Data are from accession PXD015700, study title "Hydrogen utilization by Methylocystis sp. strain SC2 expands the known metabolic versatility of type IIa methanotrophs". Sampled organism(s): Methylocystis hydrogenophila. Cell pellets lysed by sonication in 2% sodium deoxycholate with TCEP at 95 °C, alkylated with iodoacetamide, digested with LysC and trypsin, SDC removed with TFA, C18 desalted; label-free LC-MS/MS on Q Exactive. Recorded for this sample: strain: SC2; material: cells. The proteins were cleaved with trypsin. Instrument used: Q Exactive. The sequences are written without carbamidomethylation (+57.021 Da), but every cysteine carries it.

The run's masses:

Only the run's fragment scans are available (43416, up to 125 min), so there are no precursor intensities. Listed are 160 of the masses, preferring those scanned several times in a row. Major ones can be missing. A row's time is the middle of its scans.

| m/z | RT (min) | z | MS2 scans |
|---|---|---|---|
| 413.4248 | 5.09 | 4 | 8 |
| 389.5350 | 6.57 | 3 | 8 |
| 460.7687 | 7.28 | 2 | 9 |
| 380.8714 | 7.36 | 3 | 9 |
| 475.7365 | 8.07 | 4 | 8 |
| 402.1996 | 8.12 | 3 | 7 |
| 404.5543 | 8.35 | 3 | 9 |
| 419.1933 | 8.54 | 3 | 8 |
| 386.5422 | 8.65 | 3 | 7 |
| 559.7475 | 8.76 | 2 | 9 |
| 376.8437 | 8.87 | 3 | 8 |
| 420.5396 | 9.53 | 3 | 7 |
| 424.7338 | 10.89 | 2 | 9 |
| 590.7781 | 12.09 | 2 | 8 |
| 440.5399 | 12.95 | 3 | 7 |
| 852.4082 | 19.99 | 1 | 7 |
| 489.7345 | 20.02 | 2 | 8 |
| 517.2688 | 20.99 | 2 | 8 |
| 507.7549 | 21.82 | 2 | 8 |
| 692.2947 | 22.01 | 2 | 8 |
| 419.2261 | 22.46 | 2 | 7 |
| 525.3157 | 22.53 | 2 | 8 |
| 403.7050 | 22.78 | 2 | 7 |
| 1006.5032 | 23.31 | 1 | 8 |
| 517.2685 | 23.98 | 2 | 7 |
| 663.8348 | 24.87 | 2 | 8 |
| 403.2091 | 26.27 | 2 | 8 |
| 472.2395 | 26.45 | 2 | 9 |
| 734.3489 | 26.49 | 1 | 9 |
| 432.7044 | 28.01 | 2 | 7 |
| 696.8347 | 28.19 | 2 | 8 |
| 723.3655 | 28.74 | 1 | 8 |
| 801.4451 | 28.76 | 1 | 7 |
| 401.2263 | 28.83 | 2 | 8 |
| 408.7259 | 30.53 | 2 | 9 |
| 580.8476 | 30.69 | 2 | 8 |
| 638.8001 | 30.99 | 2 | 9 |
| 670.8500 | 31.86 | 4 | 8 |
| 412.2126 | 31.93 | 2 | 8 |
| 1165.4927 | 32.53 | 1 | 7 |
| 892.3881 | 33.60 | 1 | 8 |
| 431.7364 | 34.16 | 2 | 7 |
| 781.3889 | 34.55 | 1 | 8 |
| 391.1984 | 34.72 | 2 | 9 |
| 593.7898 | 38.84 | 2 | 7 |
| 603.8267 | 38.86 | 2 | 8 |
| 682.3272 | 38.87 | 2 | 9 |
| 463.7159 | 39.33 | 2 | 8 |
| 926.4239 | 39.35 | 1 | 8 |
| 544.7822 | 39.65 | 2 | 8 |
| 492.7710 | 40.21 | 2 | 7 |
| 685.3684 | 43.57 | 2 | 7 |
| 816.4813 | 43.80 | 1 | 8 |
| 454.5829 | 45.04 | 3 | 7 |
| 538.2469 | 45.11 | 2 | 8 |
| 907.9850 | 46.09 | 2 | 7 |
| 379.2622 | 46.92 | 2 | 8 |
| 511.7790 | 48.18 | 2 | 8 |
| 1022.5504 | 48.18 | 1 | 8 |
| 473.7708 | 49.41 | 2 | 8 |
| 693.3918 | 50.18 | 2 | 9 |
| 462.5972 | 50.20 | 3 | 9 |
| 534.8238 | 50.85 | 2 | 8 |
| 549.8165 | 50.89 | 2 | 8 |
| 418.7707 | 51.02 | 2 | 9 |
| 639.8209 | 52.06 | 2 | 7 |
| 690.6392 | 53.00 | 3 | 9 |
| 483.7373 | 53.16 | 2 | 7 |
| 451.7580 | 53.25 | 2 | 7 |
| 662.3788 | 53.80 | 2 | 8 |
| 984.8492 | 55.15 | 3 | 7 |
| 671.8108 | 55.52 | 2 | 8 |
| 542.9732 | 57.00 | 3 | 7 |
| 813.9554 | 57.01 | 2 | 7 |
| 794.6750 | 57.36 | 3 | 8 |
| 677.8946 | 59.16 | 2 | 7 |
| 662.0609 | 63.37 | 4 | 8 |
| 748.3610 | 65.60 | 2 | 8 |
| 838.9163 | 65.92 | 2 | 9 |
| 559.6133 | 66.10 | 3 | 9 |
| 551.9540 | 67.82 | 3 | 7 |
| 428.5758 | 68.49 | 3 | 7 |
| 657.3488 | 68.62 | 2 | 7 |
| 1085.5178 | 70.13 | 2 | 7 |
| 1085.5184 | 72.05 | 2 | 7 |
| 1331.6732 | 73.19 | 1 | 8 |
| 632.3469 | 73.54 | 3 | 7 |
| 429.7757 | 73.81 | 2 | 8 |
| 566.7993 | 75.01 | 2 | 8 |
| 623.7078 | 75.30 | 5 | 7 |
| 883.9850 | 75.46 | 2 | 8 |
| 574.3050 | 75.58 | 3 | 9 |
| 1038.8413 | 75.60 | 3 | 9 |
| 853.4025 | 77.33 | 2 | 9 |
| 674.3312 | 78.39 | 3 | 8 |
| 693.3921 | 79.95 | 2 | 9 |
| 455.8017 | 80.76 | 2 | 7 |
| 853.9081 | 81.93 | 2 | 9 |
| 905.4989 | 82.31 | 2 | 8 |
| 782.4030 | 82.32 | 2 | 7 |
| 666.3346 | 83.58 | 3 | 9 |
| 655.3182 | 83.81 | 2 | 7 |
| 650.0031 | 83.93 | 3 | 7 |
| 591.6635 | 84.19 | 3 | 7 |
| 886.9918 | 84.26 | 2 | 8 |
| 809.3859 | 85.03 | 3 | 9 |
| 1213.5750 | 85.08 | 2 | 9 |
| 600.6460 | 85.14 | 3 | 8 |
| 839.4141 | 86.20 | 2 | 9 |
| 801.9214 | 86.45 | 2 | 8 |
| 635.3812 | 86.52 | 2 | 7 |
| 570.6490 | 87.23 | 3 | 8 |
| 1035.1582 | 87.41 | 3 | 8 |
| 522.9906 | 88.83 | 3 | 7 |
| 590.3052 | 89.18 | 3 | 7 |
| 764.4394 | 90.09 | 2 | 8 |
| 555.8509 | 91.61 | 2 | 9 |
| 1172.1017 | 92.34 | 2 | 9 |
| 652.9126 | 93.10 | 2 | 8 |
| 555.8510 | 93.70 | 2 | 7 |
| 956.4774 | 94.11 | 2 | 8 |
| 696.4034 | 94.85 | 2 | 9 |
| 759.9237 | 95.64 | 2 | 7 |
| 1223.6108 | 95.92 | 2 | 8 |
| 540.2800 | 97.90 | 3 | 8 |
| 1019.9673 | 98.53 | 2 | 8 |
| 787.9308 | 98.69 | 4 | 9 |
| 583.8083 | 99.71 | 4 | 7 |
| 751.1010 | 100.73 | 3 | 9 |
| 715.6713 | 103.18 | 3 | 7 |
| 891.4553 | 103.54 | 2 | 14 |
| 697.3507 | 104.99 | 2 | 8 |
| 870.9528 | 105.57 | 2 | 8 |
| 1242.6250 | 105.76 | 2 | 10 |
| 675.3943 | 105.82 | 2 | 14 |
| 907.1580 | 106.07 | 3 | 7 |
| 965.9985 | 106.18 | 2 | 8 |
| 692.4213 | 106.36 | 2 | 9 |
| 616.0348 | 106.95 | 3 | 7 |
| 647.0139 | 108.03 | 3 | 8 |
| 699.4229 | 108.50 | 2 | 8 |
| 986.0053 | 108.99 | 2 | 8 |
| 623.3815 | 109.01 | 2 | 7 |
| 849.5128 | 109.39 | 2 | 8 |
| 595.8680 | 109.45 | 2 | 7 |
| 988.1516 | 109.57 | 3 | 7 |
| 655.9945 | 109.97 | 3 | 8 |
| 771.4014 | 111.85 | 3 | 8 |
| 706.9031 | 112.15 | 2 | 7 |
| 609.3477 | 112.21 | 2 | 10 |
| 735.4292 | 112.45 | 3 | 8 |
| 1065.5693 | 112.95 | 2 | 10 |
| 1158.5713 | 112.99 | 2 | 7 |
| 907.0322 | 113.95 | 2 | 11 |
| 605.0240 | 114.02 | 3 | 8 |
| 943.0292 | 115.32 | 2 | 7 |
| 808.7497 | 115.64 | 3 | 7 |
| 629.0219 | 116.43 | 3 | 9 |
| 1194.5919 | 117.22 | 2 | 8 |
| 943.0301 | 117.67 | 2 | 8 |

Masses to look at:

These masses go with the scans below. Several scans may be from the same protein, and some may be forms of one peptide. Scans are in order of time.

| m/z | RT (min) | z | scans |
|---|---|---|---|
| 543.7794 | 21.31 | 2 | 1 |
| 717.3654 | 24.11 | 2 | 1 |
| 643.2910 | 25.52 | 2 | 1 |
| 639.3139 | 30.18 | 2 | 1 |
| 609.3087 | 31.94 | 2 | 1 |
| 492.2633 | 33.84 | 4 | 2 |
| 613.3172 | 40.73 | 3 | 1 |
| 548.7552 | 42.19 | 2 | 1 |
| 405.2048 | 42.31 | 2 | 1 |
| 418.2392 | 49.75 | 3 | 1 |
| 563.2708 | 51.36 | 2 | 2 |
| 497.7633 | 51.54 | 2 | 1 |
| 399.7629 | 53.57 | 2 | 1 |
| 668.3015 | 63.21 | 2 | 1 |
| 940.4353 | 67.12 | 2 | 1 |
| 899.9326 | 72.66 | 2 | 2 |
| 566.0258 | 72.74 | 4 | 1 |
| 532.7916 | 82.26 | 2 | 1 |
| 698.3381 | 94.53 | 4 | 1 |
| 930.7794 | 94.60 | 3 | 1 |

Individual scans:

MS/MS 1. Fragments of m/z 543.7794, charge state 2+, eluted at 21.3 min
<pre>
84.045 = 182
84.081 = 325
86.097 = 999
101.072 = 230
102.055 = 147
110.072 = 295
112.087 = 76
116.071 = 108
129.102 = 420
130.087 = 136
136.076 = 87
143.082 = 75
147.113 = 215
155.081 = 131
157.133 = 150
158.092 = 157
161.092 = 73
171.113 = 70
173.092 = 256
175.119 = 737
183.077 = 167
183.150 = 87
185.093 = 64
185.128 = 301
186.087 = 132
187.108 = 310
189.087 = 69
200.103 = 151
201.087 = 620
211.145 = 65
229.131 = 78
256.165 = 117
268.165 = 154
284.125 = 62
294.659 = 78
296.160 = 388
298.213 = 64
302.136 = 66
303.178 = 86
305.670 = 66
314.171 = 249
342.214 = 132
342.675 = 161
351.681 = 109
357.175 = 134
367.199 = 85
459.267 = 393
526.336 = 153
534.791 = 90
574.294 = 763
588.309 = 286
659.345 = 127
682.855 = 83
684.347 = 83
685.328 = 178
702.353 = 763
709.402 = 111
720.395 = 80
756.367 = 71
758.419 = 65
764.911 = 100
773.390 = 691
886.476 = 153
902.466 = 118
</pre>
Fragment assignments:
175.119 y1+ +R
303.178 y2+ +Q
459.267 y4+ +GV
574.294 y5+ +D
702.353 y6+ +Q
351.681 y6++
773.390 y7+ +A
886.476 y8+ +L
201.087 b2+ +EA
314.171 b3+ +L
158.092 y1-NH3+
684.347 y6-H2O+
342.675 y6-H2O++
756.367 y7-NH3+
183.077 b2-H2O+
296.160 b3-H2O+
367.199 b4-H2O+
102.055 a1+
173.092 a2+
157.133 internal AL-CO
185.128 internal AL
200.103 internal AQ
256.165 internal ALA
84.045 Imm-E-H2O
86.097 Imm-L/I
101.072 Imm-Q
112.087 Imm-R-NH3
Sequences that fit:
  EALAQDGVQR, 0.99
From: Leucine--tRNA ligase (leuS, A0ABX6EFR1, Methylocystis rosea)

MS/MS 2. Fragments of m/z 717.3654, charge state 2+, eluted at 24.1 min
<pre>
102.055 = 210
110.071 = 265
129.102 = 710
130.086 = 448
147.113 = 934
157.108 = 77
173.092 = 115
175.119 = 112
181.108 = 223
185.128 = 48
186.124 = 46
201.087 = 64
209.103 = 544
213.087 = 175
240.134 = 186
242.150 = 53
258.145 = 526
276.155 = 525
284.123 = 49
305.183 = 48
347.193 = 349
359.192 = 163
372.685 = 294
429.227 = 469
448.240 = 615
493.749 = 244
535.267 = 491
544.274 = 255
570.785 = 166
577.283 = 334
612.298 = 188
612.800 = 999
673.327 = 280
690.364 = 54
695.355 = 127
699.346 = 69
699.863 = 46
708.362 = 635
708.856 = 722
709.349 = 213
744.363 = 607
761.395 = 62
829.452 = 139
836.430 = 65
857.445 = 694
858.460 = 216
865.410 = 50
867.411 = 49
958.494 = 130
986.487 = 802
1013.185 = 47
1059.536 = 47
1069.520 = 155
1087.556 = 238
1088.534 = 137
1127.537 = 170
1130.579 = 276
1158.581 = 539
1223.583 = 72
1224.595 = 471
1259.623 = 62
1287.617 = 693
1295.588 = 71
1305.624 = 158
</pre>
Fragment assignments:
147.113 y1+ +K
276.155 y2+ +E
347.193 y3+ +A
448.240 y4+ +T
577.283 y5+ +E
690.364 y6+ +I
673.327 b7+
744.363 b8+ +A
372.685 b8++
857.445 b9+ +I
429.227 b9++
986.487 b10+ +E
493.749 b10++
1158.581 b12+ +TA
1287.617 b13+ +E
129.102 y1-H2O+
130.086 y1-NH3+
258.145 y2-H2O+
1069.520 b11-H2O+
535.267 b11-H2O++
570.785 b12-H2O++
829.452 a9+
958.494 a10+
1130.579 a12+
1259.623 a13+
708.362 p-H2O++
708.856 p-NH3++
173.092 internal AT
185.128 internal AI
201.087 internal AE
102.055 Imm-E
Sequences that fit:
  RGATSAEAIETAEK, 0.99
From: Leucine--tRNA ligase (leuS, A0ABX6EFR1, Methylocystis rosea)

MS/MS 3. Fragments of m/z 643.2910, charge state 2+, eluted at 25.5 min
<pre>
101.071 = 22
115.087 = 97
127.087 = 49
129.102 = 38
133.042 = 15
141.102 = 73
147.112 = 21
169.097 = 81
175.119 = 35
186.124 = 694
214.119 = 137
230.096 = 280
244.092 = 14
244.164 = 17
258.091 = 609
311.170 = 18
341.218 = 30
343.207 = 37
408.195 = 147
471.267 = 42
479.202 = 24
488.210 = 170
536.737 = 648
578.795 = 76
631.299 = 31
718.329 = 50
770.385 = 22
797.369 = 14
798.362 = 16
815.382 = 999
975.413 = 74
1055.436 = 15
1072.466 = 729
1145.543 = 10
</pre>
Fragment assignments:
175.119 y1+ +R
343.207 y3+ +PA
471.267 y5+ +GA
631.299 y6+ +C
718.329 y7+ +S
815.382 y8+ +P
408.195 y8++
975.413 y9+ +C
488.210 y9++
1072.466 y10+ +P
536.737 y10++
214.119 b2+ +NV
311.170 b3+ +P
797.369 y8-H2O+
798.362 y8-NH3+
479.202 y9-H2O++
1055.436 y10-NH3+
186.124 a2+
141.102 internal AP-CO
169.097 internal AP
230.096 internal PC-CO
258.091 internal PC
133.042 Imm-C(cam)
Sequences that fit:
  NVPCPSCGAPAR, 0.99
From: a variant or close relative of Leucine--tRNA ligase (leuS, A0ABX6EFR1, Methylocystis rosea)

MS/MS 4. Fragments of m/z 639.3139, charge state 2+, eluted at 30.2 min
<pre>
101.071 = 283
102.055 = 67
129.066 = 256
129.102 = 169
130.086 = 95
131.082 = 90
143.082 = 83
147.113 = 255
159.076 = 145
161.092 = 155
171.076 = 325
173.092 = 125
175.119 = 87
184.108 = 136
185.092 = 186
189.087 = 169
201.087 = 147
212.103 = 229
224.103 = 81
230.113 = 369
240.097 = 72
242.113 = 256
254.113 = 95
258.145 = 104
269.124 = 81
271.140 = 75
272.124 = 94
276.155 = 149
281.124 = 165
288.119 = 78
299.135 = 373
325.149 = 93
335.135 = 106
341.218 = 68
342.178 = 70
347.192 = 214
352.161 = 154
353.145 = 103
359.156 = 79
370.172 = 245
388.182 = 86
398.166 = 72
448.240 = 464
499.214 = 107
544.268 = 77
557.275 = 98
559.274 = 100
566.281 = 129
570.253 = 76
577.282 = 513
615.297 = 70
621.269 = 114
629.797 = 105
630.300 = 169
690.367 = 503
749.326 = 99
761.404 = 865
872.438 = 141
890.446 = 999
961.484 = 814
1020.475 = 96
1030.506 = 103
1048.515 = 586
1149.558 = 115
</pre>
Compared with scan 2, the neutral mass is about 156.10 Da lighter. The peaks in common include that scan's y1+, y2+, y3+, y4+, y5+ and y6+.
Fragment assignments:
147.113 y1+ +K
276.155 y2+ +E
347.192 y3+ +A
448.240 y4+ +T
577.282 y5+ +E
690.367 y6+ +I
761.404 y7+ +A
890.446 y8+ +E
961.484 y9+ +A
1048.515 y10+ +S
1149.558 y11+ +T
129.066 b2+ +GA
230.113 b3+ +T
388.182 b5+ +SA
129.102 y1-H2O+
130.086 y1-NH3+
258.145 y2-H2O+
559.274 y5-H2O+
872.438 y8-H2O+
1030.506 y10-H2O+
566.281 y11-H2O++
212.103 b3-H2O+
299.135 b4-H2O+
370.172 b5-H2O+
499.214 b6-H2O+
570.253 b7-H2O+
101.071 a2+
131.082 internal SA-CO
159.076 internal SA
161.092 internal TS-CO
171.076 internal TS-H2O
173.092 internal AT
189.087 internal TS
201.087 internal AE
254.113 internal AEA-H2O
272.124 internal AEA
288.119 internal SAE
359.156 internal SAEA
102.055 Imm-E
Sequences that fit:
  GATSAEAIETAEK, 0.99
From: Leucine--tRNA ligase (leuS, A0ABX6EFR1, Methylocystis rosea)

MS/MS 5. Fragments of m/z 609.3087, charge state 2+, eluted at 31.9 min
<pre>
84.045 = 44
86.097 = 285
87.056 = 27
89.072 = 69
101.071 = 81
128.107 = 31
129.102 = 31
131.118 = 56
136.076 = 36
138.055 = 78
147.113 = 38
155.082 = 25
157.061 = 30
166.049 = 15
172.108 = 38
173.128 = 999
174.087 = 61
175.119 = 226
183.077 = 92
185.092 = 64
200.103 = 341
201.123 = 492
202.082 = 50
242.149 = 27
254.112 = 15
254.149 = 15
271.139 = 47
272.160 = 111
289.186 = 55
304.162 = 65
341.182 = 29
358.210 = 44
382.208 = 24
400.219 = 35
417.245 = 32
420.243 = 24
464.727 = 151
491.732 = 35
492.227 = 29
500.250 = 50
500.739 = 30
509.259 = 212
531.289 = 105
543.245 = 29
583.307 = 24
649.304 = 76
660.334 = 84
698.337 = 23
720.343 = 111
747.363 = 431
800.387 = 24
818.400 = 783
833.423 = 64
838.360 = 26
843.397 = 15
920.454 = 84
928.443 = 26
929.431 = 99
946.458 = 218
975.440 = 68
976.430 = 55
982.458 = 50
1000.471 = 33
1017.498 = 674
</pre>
Fragment assignments:
175.119 y1+ +R
304.162 y2+ +E
417.245 y3+ +I
531.289 y4+ +N
660.334 y5+ +E
747.363 y6+ +S
818.400 y7+ +A
946.458 y8+ +Q
1017.498 y9+ +A
201.123 b2+ +SI
272.160 b3+ +A
400.219 b4+ +Q
800.387 y7-H2O+
928.443 y8-H2O+
929.431 y8-NH3+
464.727 y8-H2O++
1000.471 y9-NH3+
500.250 y9-H2O++
500.739 y9-NH3++
254.149 b3-H2O+
382.208 b4-H2O+
173.128 a2+
172.108 internal AQ-CO
200.103 internal AQ
271.139 internal AQA
84.045 Imm-E-H2O
86.097 Imm-L/I
87.056 Imm-N
101.071 Imm-Q
Sequences that fit:
  SIAQASENIER, 0.99
From: Leucine--tRNA ligase (leuS, A0ABX6EFR1, Methylocystis rosea)

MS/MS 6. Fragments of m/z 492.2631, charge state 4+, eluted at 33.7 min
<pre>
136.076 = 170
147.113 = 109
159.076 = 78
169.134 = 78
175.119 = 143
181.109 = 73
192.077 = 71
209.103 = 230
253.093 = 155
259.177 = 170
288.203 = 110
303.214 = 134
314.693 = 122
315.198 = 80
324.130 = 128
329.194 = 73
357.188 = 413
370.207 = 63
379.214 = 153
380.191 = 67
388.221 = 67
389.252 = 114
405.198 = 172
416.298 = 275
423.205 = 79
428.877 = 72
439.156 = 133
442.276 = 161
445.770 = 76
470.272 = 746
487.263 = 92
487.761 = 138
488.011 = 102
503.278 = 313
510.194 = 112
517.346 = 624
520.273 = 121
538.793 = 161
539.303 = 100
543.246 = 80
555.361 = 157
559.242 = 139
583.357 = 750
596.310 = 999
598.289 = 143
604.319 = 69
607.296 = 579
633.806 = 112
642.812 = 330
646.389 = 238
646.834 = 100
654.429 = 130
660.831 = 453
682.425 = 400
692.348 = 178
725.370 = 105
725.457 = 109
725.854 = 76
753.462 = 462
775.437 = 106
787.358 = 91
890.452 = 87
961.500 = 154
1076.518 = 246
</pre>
Fragment assignments:
147.113 y1+ +K
303.214 y2+ +R
416.298 y3+ +I
517.346 y4+ +T
259.177 y4++
646.389 y5+ +E
775.437 y6+ +E
388.221 y6++
890.452 y7+ +D
961.500 y8+ +A
1076.518 y9+ +D
607.296 y10++ +H
405.198 y10+++
642.812 y11++ +A
428.877 y11+++
692.348 y12++ +V
357.188 b3+ +RAE
470.272 b4+ +I
583.357 b5+ +L
682.425 b6+ +V
753.462 b7+ +A
503.278 b9++ +HD
538.793 b10++ +A
596.310 b11++ +D
660.831 b12++ +E
314.693 y5-H2O++
379.214 y6-H2O++
598.289 y10-H2O++
633.806 y11-H2O++
329.194 a3+
442.276 a4+
555.361 a5+
654.429 a6+
487.761 p-H2O++++
488.011 p-NH3++++
181.109 internal AH-CO
209.103 internal AH
253.093 internal HD
324.130 internal AHD
439.156 internal HDAD
Sequences that fit:
  RAEILVAHDADEETIRK, 0.99
From: Leucine--tRNA ligase (leuS, A0ABX6EFR1, Methylocystis rosea)

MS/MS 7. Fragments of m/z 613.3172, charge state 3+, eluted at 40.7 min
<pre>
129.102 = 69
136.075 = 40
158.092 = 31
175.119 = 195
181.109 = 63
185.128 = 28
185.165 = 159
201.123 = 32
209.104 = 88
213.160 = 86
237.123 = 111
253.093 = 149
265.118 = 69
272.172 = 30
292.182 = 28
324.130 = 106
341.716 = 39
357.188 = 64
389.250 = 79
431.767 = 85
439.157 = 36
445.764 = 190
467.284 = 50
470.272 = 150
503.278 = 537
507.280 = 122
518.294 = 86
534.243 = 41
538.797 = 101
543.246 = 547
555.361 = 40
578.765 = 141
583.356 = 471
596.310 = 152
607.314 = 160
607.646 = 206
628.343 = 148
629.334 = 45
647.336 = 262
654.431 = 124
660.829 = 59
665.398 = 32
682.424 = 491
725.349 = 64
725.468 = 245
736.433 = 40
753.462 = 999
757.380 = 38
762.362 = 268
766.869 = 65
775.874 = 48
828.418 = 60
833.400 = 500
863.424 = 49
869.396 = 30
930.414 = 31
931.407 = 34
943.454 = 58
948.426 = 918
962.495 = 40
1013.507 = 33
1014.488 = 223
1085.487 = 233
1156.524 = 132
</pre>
Against scan 6, the neutral mass is about 128.09 Da lighter. The peaks in common include scan 6's b4+, b5+, b6+, b7+, b9++, b10++, b11++ and b12++. Shifted by that mass: that scan's y2+ to 175.119 (y1+ here), y4+ to 389.250 (y3+ here), y5+ to 518.294 (y4+ here), y6+ to 647.336 (y5+ here), y7+ to 762.362 (y6+ here).
Fragment assignments:
175.119 y1+ +R
389.250 y3+ +TI
518.294 y4+ +E
647.336 y5+ +E
762.362 y6+ +D
833.400 y7+ +A
948.426 y8+ +D
1085.487 y9+ +H
543.246 y9++
1156.524 y10+ +A
578.765 y10++
357.188 b3+ +RAE
470.272 b4+ +I
583.356 b5+ +L
292.182 b5++
682.424 b6+ +V
341.716 b6++
753.462 b7+ +A
445.764 b8++ +H
503.278 b9++ +D
538.797 b10++ +A
596.310 b11++ +D
660.829 b12++ +E
725.349 b13++ +E
775.874 b14++ +T
158.092 y1-NH3+
930.414 y8-H2O+
931.407 y8-NH3+
534.243 y9-H2O++
665.398 b6-NH3+
736.433 b7-NH3+
766.869 b14-H2O++
555.361 a5+
654.431 a6+
725.468 a7+
607.314 p-H2O+++
607.646 p-NH3+++
181.109 internal AH-CO
185.165 internal LV-CO
209.104 internal AH
213.160 internal LV
253.093 internal HD
324.130 internal AHD
439.157 internal HDAD
Sequences that fit:
  RAEILVAHDADEETIR, 0.99
From: Leucine--tRNA ligase (leuS, A0ABX6EFR1, Methylocystis rosea)

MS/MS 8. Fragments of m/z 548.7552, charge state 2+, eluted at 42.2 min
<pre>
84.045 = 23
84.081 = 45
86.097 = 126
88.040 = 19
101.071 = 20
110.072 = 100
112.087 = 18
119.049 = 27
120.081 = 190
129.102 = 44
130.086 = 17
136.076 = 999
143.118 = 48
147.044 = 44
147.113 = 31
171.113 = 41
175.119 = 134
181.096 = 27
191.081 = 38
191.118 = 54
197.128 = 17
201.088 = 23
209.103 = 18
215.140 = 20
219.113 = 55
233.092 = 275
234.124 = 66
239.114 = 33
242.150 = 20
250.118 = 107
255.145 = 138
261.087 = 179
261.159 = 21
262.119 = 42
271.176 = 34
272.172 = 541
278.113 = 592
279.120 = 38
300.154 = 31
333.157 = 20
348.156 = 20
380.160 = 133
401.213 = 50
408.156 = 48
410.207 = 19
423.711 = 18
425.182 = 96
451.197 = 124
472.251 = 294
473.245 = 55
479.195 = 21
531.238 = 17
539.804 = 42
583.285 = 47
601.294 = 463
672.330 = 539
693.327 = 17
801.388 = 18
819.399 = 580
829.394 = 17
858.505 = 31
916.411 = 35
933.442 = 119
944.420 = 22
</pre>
Fragment assignments:
175.119 y1+ +R
272.172 y2+ +P
401.213 y3+ +E
472.251 y4+ +A
601.294 y5+ +E
672.330 y6+ +A
819.399 y7+ +F
410.207 y7++
933.442 y8+ +N
278.113 b2+ +YN
425.182 b3+ +F
255.145 y2-NH3+
583.285 y5-H2O+
801.388 y7-H2O+
916.411 y8-NH3+
261.087 b2-NH3+
408.156 b3-NH3+
479.195 b4-NH3+
250.118 a2+
191.118 internal FA-CO
201.088 internal AE
219.113 internal FA
234.124 internal NF-CO
262.119 internal NF
333.157 internal NFA
348.156 internal FAE
84.045 Imm-E-H2O
112.087 Imm-R-NH3
120.081 Imm-F
136.076 Imm-Y
Sequences that fit:
  YNFAEAEPR, 0.99
From: Leucine--tRNA ligase (leuS, A0ABX6EFR1, Methylocystis rosea)

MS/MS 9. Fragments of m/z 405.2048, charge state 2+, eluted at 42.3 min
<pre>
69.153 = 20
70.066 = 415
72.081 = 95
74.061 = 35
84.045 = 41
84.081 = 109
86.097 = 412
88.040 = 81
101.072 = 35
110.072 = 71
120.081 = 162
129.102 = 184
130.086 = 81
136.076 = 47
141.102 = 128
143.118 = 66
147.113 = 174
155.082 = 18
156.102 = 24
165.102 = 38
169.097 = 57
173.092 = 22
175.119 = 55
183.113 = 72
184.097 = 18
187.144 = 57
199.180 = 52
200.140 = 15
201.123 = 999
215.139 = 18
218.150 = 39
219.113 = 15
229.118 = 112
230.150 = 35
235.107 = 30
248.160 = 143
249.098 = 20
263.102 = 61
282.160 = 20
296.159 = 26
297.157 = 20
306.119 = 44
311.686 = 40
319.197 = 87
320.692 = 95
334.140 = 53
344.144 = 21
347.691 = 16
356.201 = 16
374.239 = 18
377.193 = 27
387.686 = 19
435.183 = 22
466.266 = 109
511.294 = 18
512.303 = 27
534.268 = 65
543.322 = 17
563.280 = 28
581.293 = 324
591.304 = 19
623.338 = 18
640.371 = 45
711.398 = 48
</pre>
Fragment assignments:
147.113 y1+ +K
248.160 y2+ +T
319.197 y3+ +A
466.266 y4+ +F
581.293 y5+ +D
347.691 y6++ +L
229.118 b2+ +DL
344.144 b3+ +D
129.102 y1-H2O+
130.086 y1-NH3+
230.150 y2-H2O+
563.280 y5-H2O+
88.040 a1+
201.123 a2+
155.082 internal AT-H2O
173.092 internal AT
219.113 internal FA
235.107 internal DF-CO
263.102 internal DF
334.140 internal DFA
74.061 Imm-T
84.081 Imm-K-NH3
86.097 Imm-L/I
120.081 Imm-F
Sequences that fit:
  DLDFATK, 0.99
From: Leucine--tRNA ligase (leuS, A0ABX6EFR1, Methylocystis rosea)

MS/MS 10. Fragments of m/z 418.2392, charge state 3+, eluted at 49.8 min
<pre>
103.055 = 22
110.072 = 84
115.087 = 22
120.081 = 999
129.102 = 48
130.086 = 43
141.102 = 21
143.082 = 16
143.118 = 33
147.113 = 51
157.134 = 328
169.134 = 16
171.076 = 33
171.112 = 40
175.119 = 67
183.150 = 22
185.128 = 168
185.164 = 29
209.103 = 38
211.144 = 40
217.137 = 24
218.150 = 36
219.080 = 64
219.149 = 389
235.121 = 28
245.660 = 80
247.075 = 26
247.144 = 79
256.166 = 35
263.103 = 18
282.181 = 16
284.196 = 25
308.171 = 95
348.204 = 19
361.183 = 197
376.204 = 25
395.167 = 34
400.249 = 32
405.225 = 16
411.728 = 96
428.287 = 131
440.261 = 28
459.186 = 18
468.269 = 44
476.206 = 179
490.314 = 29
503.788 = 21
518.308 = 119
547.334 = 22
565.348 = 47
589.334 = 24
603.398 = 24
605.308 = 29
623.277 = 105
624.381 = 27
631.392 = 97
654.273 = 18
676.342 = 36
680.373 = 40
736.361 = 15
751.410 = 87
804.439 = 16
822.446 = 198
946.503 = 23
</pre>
Fragment assignments:
147.113 y1+ +K
218.150 y2+ +A
428.287 y4+ +PL
565.348 y5+ +H
680.373 y6+ +D
751.410 y7+ +A
376.204 y7++
822.446 y8+ +A
411.728 y8++
468.269 y9++ +L
503.788 y10++ +A
247.144 b2+ +FV
129.102 y1-H2O+
130.086 y1-NH3+
804.439 y8-H2O+
219.149 a2+
115.087 internal AA-CO
143.082 internal AA
143.118 internal VA-CO
157.134 internal AL-CO
171.112 internal VA
183.150 internal PL-CO
185.128 internal AL
211.144 internal PL
235.121 internal HP
256.166 internal ALA
282.181 internal PLA
284.196 internal VAL
348.204 internal HPL
395.167 internal AADH
110.072 Imm-H
120.081 Imm-F
Sequences that fit:
  FVALAADHPLAK, 0.99
From: Leucine--tRNA ligase (leuS, A0ABX6EFR1, Methylocystis rosea)

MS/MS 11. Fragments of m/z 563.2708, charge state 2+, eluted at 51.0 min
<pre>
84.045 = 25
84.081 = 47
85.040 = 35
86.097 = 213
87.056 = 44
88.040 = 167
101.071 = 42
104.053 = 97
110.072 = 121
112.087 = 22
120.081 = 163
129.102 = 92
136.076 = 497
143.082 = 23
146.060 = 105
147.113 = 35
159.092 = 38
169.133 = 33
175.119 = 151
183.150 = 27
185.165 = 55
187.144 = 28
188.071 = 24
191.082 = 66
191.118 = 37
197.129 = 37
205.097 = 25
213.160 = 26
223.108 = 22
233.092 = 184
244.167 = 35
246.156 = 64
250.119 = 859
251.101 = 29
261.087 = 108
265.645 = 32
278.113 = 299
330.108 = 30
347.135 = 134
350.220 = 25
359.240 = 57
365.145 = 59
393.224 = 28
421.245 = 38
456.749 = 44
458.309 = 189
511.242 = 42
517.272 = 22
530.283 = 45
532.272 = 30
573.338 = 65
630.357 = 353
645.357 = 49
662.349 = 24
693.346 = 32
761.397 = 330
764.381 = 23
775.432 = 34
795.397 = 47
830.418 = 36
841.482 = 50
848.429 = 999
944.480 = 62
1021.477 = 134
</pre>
Fragment assignments:
175.119 y1+ +R
246.156 y2+ +A
359.240 y3+ +I
458.309 y4+ +V
573.338 y5+ +D
630.357 y6+ +G
761.397 y7+ +M
848.429 y8+ +S
278.113 b2+ +NY
365.145 b3+ +S
830.418 y8-H2O+
261.087 b2-NH3+
347.135 b3-H2O+
87.056 a1+
250.119 a2+
185.165 internal VI-CO
213.160 internal VI
223.108 internal YS-CO
233.092 internal YS-H2O
251.101 internal YS
86.097 Imm-L/I
88.040 Imm-D
104.053 Imm-M
112.087 Imm-R-NH3
136.076 Imm-Y
Sequences that fit:
  NYSMGDVIAR, 0.99
From: Leucine--tRNA ligase (leuS, A0ABX6EFR1, Methylocystis rosea)

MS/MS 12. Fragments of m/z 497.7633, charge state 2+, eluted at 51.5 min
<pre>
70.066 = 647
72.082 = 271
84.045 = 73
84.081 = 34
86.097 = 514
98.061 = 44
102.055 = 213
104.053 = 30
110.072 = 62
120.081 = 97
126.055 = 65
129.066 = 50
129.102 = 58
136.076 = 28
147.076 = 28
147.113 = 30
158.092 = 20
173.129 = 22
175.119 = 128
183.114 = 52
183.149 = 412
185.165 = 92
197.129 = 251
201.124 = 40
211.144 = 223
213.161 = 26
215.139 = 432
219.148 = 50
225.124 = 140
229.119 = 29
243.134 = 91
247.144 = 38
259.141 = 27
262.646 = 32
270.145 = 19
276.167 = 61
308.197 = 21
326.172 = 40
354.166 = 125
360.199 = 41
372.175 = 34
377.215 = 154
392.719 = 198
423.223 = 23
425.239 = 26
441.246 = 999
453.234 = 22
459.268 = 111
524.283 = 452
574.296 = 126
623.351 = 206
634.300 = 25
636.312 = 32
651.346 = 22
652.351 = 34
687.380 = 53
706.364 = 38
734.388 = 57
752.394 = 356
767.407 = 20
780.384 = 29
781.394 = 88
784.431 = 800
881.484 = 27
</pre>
Fragment assignments:
175.119 y1+ +R
276.167 y2+ +T
377.215 y3+ +T
524.283 y4+ +F
262.646 y4++
623.351 y5+ +V
752.394 y6+ +E
243.134 b2+ +EI
372.175 b3+ +E
158.092 y1-NH3+
259.141 y2-NH3+
734.388 y6-H2O+
225.124 b2-H2O+
354.166 b3-H2O+
453.234 b4-H2O+
102.055 a1+
215.139 a2+
72.082 Imm-V
84.045 Imm-E-H2O
86.097 Imm-L/I
120.081 Imm-F
Sequences that fit:
  EIEVFTTR, 0.99
From: Leucine--tRNA ligase (leuS, A0ABX6EFR1, Methylocystis rosea)
Further peaks fit a co-eluting peptide: LPPIDVGGAR, 2+, precursor 497.79. Ions: b2+ 211.144, b3+ 308.197, y4+ 360.199, y5+ 459.268, y6+ 574.296, y7+ 687.380, y8+ 784.431, y9+ 881.484

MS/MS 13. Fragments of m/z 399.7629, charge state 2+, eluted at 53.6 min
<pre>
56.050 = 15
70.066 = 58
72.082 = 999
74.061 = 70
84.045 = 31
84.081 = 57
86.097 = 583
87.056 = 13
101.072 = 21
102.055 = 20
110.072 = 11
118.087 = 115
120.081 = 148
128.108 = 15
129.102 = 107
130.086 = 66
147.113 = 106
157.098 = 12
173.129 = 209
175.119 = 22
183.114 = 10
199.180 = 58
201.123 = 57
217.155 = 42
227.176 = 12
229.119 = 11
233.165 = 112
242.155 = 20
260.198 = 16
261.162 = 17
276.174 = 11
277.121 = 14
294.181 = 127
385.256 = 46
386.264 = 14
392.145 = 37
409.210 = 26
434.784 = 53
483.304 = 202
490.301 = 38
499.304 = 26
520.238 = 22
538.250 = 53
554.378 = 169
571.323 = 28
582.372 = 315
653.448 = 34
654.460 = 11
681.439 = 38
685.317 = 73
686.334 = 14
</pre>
Fragment assignments:
118.087 y1+ +V
217.155 y2+ +V
483.304 b4+
242.155 b4++
582.372 b5+ +V
681.439 b6+ +V
554.378 a5+
653.448 a6+
72.082 Imm-V
86.097 Imm-L/I
87.056 Imm-N
Sequences that fit:
  RIVNVVV, 0.60
From: Leucine--tRNA ligase (leuS, A0ABX6EFR1, Methylocystis rosea), if the peptide is right

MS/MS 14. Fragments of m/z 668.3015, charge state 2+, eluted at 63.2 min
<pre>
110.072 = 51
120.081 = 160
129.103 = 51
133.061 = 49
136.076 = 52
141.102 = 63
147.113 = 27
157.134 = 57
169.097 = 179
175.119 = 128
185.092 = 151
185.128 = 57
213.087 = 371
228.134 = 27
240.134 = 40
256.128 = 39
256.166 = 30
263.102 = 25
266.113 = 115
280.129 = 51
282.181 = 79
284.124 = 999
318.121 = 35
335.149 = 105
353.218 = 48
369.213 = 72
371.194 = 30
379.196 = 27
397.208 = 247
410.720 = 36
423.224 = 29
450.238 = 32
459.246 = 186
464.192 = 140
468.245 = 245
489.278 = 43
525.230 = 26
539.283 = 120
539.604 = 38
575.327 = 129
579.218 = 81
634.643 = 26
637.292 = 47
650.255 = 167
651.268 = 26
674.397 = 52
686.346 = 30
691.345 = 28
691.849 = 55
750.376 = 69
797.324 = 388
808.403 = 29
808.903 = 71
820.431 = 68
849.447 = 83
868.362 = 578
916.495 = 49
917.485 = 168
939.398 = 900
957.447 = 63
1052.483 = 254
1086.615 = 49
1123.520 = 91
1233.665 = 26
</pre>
Fragment assignments:
175.119 y1+ +R
335.149 y2+ +C
464.192 y3+ +E
579.218 y4+ +D
650.255 y5+ +A
797.324 y6+ +F
868.362 y7+ +A
939.398 y8+ +A
1052.483 y9+ +L
1123.520 y10+ +A
213.087 b2+ +DP
284.124 b3+ +A
397.208 b4+ +L
468.245 b5+ +A
539.283 b6+ +A
686.346 b7+ +F
318.121 y2-NH3+
266.113 b3-H2O+
379.196 b4-H2O+
450.238 b5-H2O+
185.092 a2+
256.128 a3+
369.213 a4+
141.102 internal PA-CO
157.134 internal AL-CO
169.097 internal PA
185.128 internal AL
256.166 internal ALA
282.181 internal PAL
353.218 internal PALA
120.081 Imm-F
Sequences that fit:
  DPALAAFADECR, 0.99
From: Leucine--tRNA ligase (leuS, A0ABX6EFR1, Methylocystis rosea)

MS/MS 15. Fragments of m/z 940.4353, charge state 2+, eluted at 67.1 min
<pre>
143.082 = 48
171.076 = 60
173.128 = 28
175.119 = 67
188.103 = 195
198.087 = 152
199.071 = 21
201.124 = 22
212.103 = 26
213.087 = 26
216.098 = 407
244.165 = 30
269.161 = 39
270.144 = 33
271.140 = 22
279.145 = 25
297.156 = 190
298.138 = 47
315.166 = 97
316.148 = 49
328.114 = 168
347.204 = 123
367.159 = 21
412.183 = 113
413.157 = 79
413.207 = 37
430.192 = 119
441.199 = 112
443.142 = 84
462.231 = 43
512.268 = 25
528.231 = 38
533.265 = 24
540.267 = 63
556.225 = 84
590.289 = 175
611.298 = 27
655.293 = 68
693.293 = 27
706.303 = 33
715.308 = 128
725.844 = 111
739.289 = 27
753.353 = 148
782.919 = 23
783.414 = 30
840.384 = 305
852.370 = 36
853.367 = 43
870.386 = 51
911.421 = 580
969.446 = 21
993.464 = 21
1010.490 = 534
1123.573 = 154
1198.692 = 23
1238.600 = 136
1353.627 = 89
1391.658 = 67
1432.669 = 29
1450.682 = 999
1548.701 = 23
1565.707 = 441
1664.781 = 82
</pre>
Fragment assignments:
175.119 y1+ +R
347.204 y3+ +TA
462.231 y4+ +D
533.265 y5+ +A
590.289 y6+ +G
753.353 y7+ +Y
840.384 y8+ +S
911.421 y9+ +A
1010.490 y10+ +V
1123.573 y11+ +I
1238.600 y12+ +D
1353.627 y13+ +D
1450.682 y14+ +P
725.844 y14++
1565.707 y15+ +D
1664.781 y16+ +V
216.098 b2+ +NT
315.166 b3+ +V
430.192 b4+ +D
870.386 b8+
969.446 b9+ +V
993.464 y10-NH3+
1432.669 y14-H2O+
198.087 b2-H2O+
199.071 b2-NH3+
297.156 b3-H2O+
298.138 b3-NH3+
412.183 b4-H2O+
739.289 b7-H2O+
852.370 b8-H2O+
188.103 a2+
173.128 internal TV-CO
201.124 internal TV
213.087 internal DP
316.148 internal TVD
328.114 internal DPD
441.199 internal PDDI
443.142 internal DPDD
540.267 internal PDDIV
Sequences that fit:
  NTVDPDDIVASYGADTAR, 0.99
From: Leucine--tRNA ligase (leuS, A0ABX6EFR1, Methylocystis rosea)

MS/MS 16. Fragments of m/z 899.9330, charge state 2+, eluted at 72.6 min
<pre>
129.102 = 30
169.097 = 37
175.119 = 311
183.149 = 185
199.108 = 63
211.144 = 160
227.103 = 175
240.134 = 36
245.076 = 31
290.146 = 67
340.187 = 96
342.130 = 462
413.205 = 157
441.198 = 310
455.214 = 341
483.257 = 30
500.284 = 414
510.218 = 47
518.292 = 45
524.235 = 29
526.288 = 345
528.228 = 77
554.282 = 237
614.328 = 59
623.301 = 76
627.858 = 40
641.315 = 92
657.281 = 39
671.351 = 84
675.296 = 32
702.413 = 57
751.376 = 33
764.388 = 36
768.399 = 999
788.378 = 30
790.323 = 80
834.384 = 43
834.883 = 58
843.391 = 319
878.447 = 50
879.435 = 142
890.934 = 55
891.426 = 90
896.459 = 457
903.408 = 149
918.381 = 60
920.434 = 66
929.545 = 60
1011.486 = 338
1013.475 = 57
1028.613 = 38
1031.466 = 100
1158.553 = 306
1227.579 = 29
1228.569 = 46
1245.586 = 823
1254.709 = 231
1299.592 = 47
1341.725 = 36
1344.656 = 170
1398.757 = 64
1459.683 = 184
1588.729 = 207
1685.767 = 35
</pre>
Fragment assignments:
175.119 y1+ +R
290.146 y2+ +D
500.284 y4+ +PL
614.328 y5+ +N
671.351 y6+ +G
768.399 y7+ +P
896.459 y8+ +Q
1011.486 y9+ +D
1158.553 y10+ +F
1245.586 y11+ +S
623.301 y11++
1344.656 y12+ +V
1459.683 y13+ +D
1588.729 y14+ +E
1685.767 y15+ +P
843.391 y15++
211.144 b2+ +LP
340.187 b3+ +E
455.214 b4+ +D
554.282 b5+ +V
641.315 b6+ +S
788.378 b7+ +F
903.408 b8+ +D
1031.466 b9+ +Q
1299.592 b12+ +PGN
483.257 y4-NH3+
751.376 y7-NH3+
878.447 y8-H2O+
879.435 y8-NH3+
1227.579 y11-H2O+
1228.569 y11-NH3+
834.384 y15-H2O++
834.883 y15-NH3++
183.149 a2+
526.288 a5+
890.934 p-H2O++
891.426 p-NH3++
199.108 internal PE-CO
227.103 internal PE
245.076 internal ED
342.130 internal PED
441.198 internal PEDV
528.228 internal PEDVS
675.296 internal PEDVSF
Sequences that fit:
  LPEDVSFDQPGNPLDR, 0.99
From: Leucine--tRNA ligase (leuS, A0ABX6EFR1, Methylocystis rosea)
Further peaks fit a co-eluting peptide: ANDTGSPEVQVAILTER, 2+, precursor 900.46. Ions: y4+ 518.292, y6+ 702.413, y8+ 929.545, y9+ 1028.613, y11+ 1254.709, y13+ 1398.757

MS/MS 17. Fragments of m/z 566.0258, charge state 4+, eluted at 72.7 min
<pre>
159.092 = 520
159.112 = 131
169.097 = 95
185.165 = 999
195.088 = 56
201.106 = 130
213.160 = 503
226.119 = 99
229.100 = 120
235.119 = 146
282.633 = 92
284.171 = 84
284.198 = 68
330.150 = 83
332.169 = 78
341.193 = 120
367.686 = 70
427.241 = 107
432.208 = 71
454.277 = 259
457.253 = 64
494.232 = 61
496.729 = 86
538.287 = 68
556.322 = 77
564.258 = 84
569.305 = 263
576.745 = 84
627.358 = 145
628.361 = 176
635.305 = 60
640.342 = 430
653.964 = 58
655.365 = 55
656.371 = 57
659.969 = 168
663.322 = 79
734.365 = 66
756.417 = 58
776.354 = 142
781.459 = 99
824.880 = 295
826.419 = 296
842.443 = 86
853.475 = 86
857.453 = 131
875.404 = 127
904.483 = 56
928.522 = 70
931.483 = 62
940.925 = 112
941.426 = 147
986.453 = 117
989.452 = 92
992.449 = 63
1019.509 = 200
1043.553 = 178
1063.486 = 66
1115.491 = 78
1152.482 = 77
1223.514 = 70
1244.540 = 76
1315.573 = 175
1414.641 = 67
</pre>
Fragment assignments:
284.171 y2+ +HK
341.193 y3+ +G
454.277 y4+ +L
569.305 y5+ +D
640.342 y6+ +A
826.419 y7+ +W
986.453 y8+ +C
1115.491 y9+ +E
1244.540 y10+ +E
1315.573 y11+ +A
1414.641 y12+ +V
776.354 y13++ +H
824.880 y14++ +P
875.404 y15++ +T
940.925 y16++ +M
659.969 y17+++ +P
213.160 b2+ +LV
284.198 b3+ +A
185.165 a2+
169.097 internal AP
195.088 internal GH
201.106 internal PM-CO
229.100 internal PM
235.119 internal PH
330.150 internal PMT
564.258 internal PMTPH
159.092 Imm-W
941.426 y16++ isotope
Sequences that fit:
  LVAPMTPHVAEECWADLGHK, 0.99
From: Leucine--tRNA ligase (leuS, A0ABX6EFR1, Methylocystis rosea)

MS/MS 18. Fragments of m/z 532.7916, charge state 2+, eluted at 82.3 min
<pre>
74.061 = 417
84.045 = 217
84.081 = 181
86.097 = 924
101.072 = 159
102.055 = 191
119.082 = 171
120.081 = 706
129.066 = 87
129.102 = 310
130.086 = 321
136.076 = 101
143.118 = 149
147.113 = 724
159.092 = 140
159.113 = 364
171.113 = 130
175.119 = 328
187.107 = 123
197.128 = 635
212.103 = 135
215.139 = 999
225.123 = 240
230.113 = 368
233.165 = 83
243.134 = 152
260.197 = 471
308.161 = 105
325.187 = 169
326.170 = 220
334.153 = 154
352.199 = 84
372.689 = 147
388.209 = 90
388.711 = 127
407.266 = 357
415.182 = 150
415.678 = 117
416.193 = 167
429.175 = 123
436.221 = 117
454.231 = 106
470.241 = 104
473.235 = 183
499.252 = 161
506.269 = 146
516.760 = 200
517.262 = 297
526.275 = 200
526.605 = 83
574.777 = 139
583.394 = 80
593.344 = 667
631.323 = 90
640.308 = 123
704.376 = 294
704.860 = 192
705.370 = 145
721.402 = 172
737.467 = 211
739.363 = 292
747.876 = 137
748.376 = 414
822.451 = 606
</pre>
Fragment assignments:
147.113 y1+ +K
260.197 y2+ +L
407.266 y3+ +F
593.344 y4+ +W
721.402 y5+ +Q
822.451 y6+ +T
243.134 b2+ +EL
129.102 y1-H2O+
130.086 y1-NH3+
704.376 y5-NH3+
225.123 b2-H2O+
326.170 b3-H2O+
454.231 b4-H2O+
640.308 b5-H2O+
102.055 a1+
215.139 a2+
212.103 internal TQ-H2O
230.113 internal TQ
334.153 internal WF
416.193 internal TQW
74.061 Imm-T
84.045 Imm-E-H2O
84.081 Imm-K-NH3
86.097 Imm-L/I
101.072 Imm-Q
120.081 Imm-F
159.092 Imm-W
Sequences that fit:
  ELTQWFLK, 0.98
From: a variant or close relative of Leucine--tRNA ligase (leuS, A0ABX6EFR1, Methylocystis rosea)

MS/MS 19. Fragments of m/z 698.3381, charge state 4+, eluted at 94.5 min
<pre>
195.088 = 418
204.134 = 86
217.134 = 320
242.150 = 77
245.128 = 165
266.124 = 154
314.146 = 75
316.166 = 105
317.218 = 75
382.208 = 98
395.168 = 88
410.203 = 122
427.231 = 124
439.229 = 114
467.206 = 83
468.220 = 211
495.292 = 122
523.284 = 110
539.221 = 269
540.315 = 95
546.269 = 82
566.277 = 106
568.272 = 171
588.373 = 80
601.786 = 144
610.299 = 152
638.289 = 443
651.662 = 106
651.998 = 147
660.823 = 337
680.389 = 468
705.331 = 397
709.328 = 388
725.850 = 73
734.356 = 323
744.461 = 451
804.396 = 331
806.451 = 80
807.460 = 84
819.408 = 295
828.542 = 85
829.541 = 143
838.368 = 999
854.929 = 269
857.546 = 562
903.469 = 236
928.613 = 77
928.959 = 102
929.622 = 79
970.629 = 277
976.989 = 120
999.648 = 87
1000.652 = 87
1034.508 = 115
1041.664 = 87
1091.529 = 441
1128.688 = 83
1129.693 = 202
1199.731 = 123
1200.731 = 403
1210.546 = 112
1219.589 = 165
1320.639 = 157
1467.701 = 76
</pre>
Fragment assignments:
439.229 y3+ +TYR
568.272 y4+ +E
705.331 y5+ +H
804.396 y6+ +V
903.469 y7+ +V
1034.508 y8+ +M
1091.529 y9+ +G
546.269 y9++
1219.589 y10+ +Q
610.299 y10++
1320.639 y11+ +T
660.823 y11++
1467.701 y12+ +F
734.356 y12++
819.408 y14++ +GL
854.929 y15++ +A
976.989 y17++ +PF
651.662 y17+++
539.221 b6+
638.289 b7+ +V
709.328 b8+ +A
838.368 b9+ +E
468.220 b10++ +P
1210.546 b13+ +FAG
601.786 y10-NH3++
195.088 internal GH
217.134 internal PF-CO
245.128 internal PF
266.124 internal GHA
316.166 internal PFA
651.998 y17+++ isotope
Sequences that fit:
  DSGHAAVAEPFAGLFTQGMVVHETYR, 0.99
From: Leucine--tRNA ligase (leuS, A0ABX6EFR1, Methylocystis rosea)
Further peaks fit a co-eluting peptide: LGANAILGVSLAVAK, 2+, precursor 698.93. Ions: b3+ 242.150, y3+ 317.218, b5+ 427.231, b6+ 540.315, y6+ 588.373, y8+ 744.461, y9+ 857.546, y10+ 970.629, y11+ 1041.664

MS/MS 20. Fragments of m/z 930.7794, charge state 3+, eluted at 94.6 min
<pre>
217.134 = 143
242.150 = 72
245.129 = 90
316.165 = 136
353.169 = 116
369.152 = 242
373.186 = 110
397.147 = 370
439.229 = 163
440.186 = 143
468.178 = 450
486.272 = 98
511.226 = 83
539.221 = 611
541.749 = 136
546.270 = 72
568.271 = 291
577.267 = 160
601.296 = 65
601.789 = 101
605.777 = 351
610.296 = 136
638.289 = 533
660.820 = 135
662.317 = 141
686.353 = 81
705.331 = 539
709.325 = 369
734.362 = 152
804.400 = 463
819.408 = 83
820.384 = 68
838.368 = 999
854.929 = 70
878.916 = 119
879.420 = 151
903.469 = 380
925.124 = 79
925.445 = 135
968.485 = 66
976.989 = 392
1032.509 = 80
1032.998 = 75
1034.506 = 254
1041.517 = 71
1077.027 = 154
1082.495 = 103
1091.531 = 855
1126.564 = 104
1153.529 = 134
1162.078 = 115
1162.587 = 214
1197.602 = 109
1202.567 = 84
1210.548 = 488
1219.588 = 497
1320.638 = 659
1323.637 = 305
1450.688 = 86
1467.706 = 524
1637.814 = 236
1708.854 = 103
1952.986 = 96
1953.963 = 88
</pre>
Same neutral mass as scan 19, at another charge and at about the same time. Recurring here: scan 19's y10++, y11+, y11++, y12+, y12++, y14++, y15++ and y17++.
Fragment assignments:
439.229 y3+ +TYR
568.271 y4+ +E
705.331 y5+ +H
353.169 y5++
804.400 y6+ +V
903.469 y7+ +V
1034.506 y8+ +M
1091.531 y9+ +G
546.270 y9++
1219.588 y10+ +Q
610.296 y10++
1320.638 y11+ +T
660.820 y11++
1467.706 y12+ +F
734.362 y12++
1637.814 y14+ +GL
819.408 y14++
1708.854 y15+ +A
854.929 y15++
1952.986 y17+ +PF
976.989 y17++
1041.517 y18++ +E
1077.027 y19++ +A
1126.564 y20++ +V
1162.078 y21++ +A
1197.602 y22++ +A
397.147 b4+
468.178 b5+ +A
539.221 b6+ +A
638.289 b7+ +V
709.325 b8+ +A
838.368 b9+ +E
1082.495 b11+ +PF
541.749 b11++
1153.529 b12+ +A
577.267 b12++
1210.548 b13+ +G
605.777 b13++
1323.637 b14+ +L
662.317 b14++
878.916 b18++
1202.567 y10-NH3+
601.296 y10-H2O++
601.789 y10-NH3++
1450.688 y12-NH3+
968.485 y17-NH3++
1032.509 y18-H2O++
1032.998 y18-NH3++
369.152 a4+
440.186 a5+
511.226 a6+
217.134 internal PF-CO
242.150 internal AAV
245.129 internal PF
316.165 internal PFA
373.186 internal PFAG
486.272 internal PFAGL
879.420 b18++ isotope
1162.587 y21++ isotope
Sequences that fit:
  DSGHAAVAEPFAGLFTQGMVVHETYR, 0.99
From: Leucine--tRNA ligase (leuS, A0ABX6EFR1, Methylocystis rosea)

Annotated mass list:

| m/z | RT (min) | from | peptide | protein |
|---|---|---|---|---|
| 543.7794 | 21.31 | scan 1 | EALAQDGVQR | leuS |
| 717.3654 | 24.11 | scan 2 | RGATSAEAIETAEK | leuS |
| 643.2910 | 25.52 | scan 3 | NVPCPSCGAPAR | a variant or close relative of leuS |
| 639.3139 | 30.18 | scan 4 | GATSAEAIETAEK | leuS |
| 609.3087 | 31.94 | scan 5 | SIAQASENIER | leuS |
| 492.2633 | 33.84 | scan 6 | RAEILVAHDADEETIRK | leuS |
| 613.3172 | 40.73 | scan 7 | RAEILVAHDADEETIR | leuS |
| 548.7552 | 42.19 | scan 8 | YNFAEAEPR | leuS |
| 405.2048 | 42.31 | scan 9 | DLDFATK | leuS |
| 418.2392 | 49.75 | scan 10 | FVALAADHPLAK | leuS |
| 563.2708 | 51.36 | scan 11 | NYSMGDVIAR | leuS |
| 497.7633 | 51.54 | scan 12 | EIEVFTTR | leuS |
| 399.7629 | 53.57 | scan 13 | RIVNVVV (uncertain) | leuS, if the peptide is right |
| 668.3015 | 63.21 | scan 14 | DPALAAFADECR | leuS |
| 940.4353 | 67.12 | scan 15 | NTVDPDDIVASYGADTAR | leuS |
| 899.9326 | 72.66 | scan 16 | LPEDVSFDQPGNPLDR | leuS |
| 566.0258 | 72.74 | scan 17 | LVAPMTPHVAEECWADLGHK | leuS |
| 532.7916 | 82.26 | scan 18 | ELTQWFLK | a variant or close relative of leuS |
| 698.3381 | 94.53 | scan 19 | DSGHAAVAEPFAGLFTQGMVVHETYR | leuS |
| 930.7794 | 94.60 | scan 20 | DSGHAAVAEPFAGLFTQGMVVHETYR | leuS |

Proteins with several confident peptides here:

- Scans 1, 2, 3, 4, 5, 6, 7, 8, 9, 10, 11, 12, 14, 15, 16, 17, 18, 19 and 20: 18 peptides of Leucine--tRNA ligase (leuS, A0ABX6EFR1, Methylocystis rosea) or of its close relatives. Scan 13 may belong here too.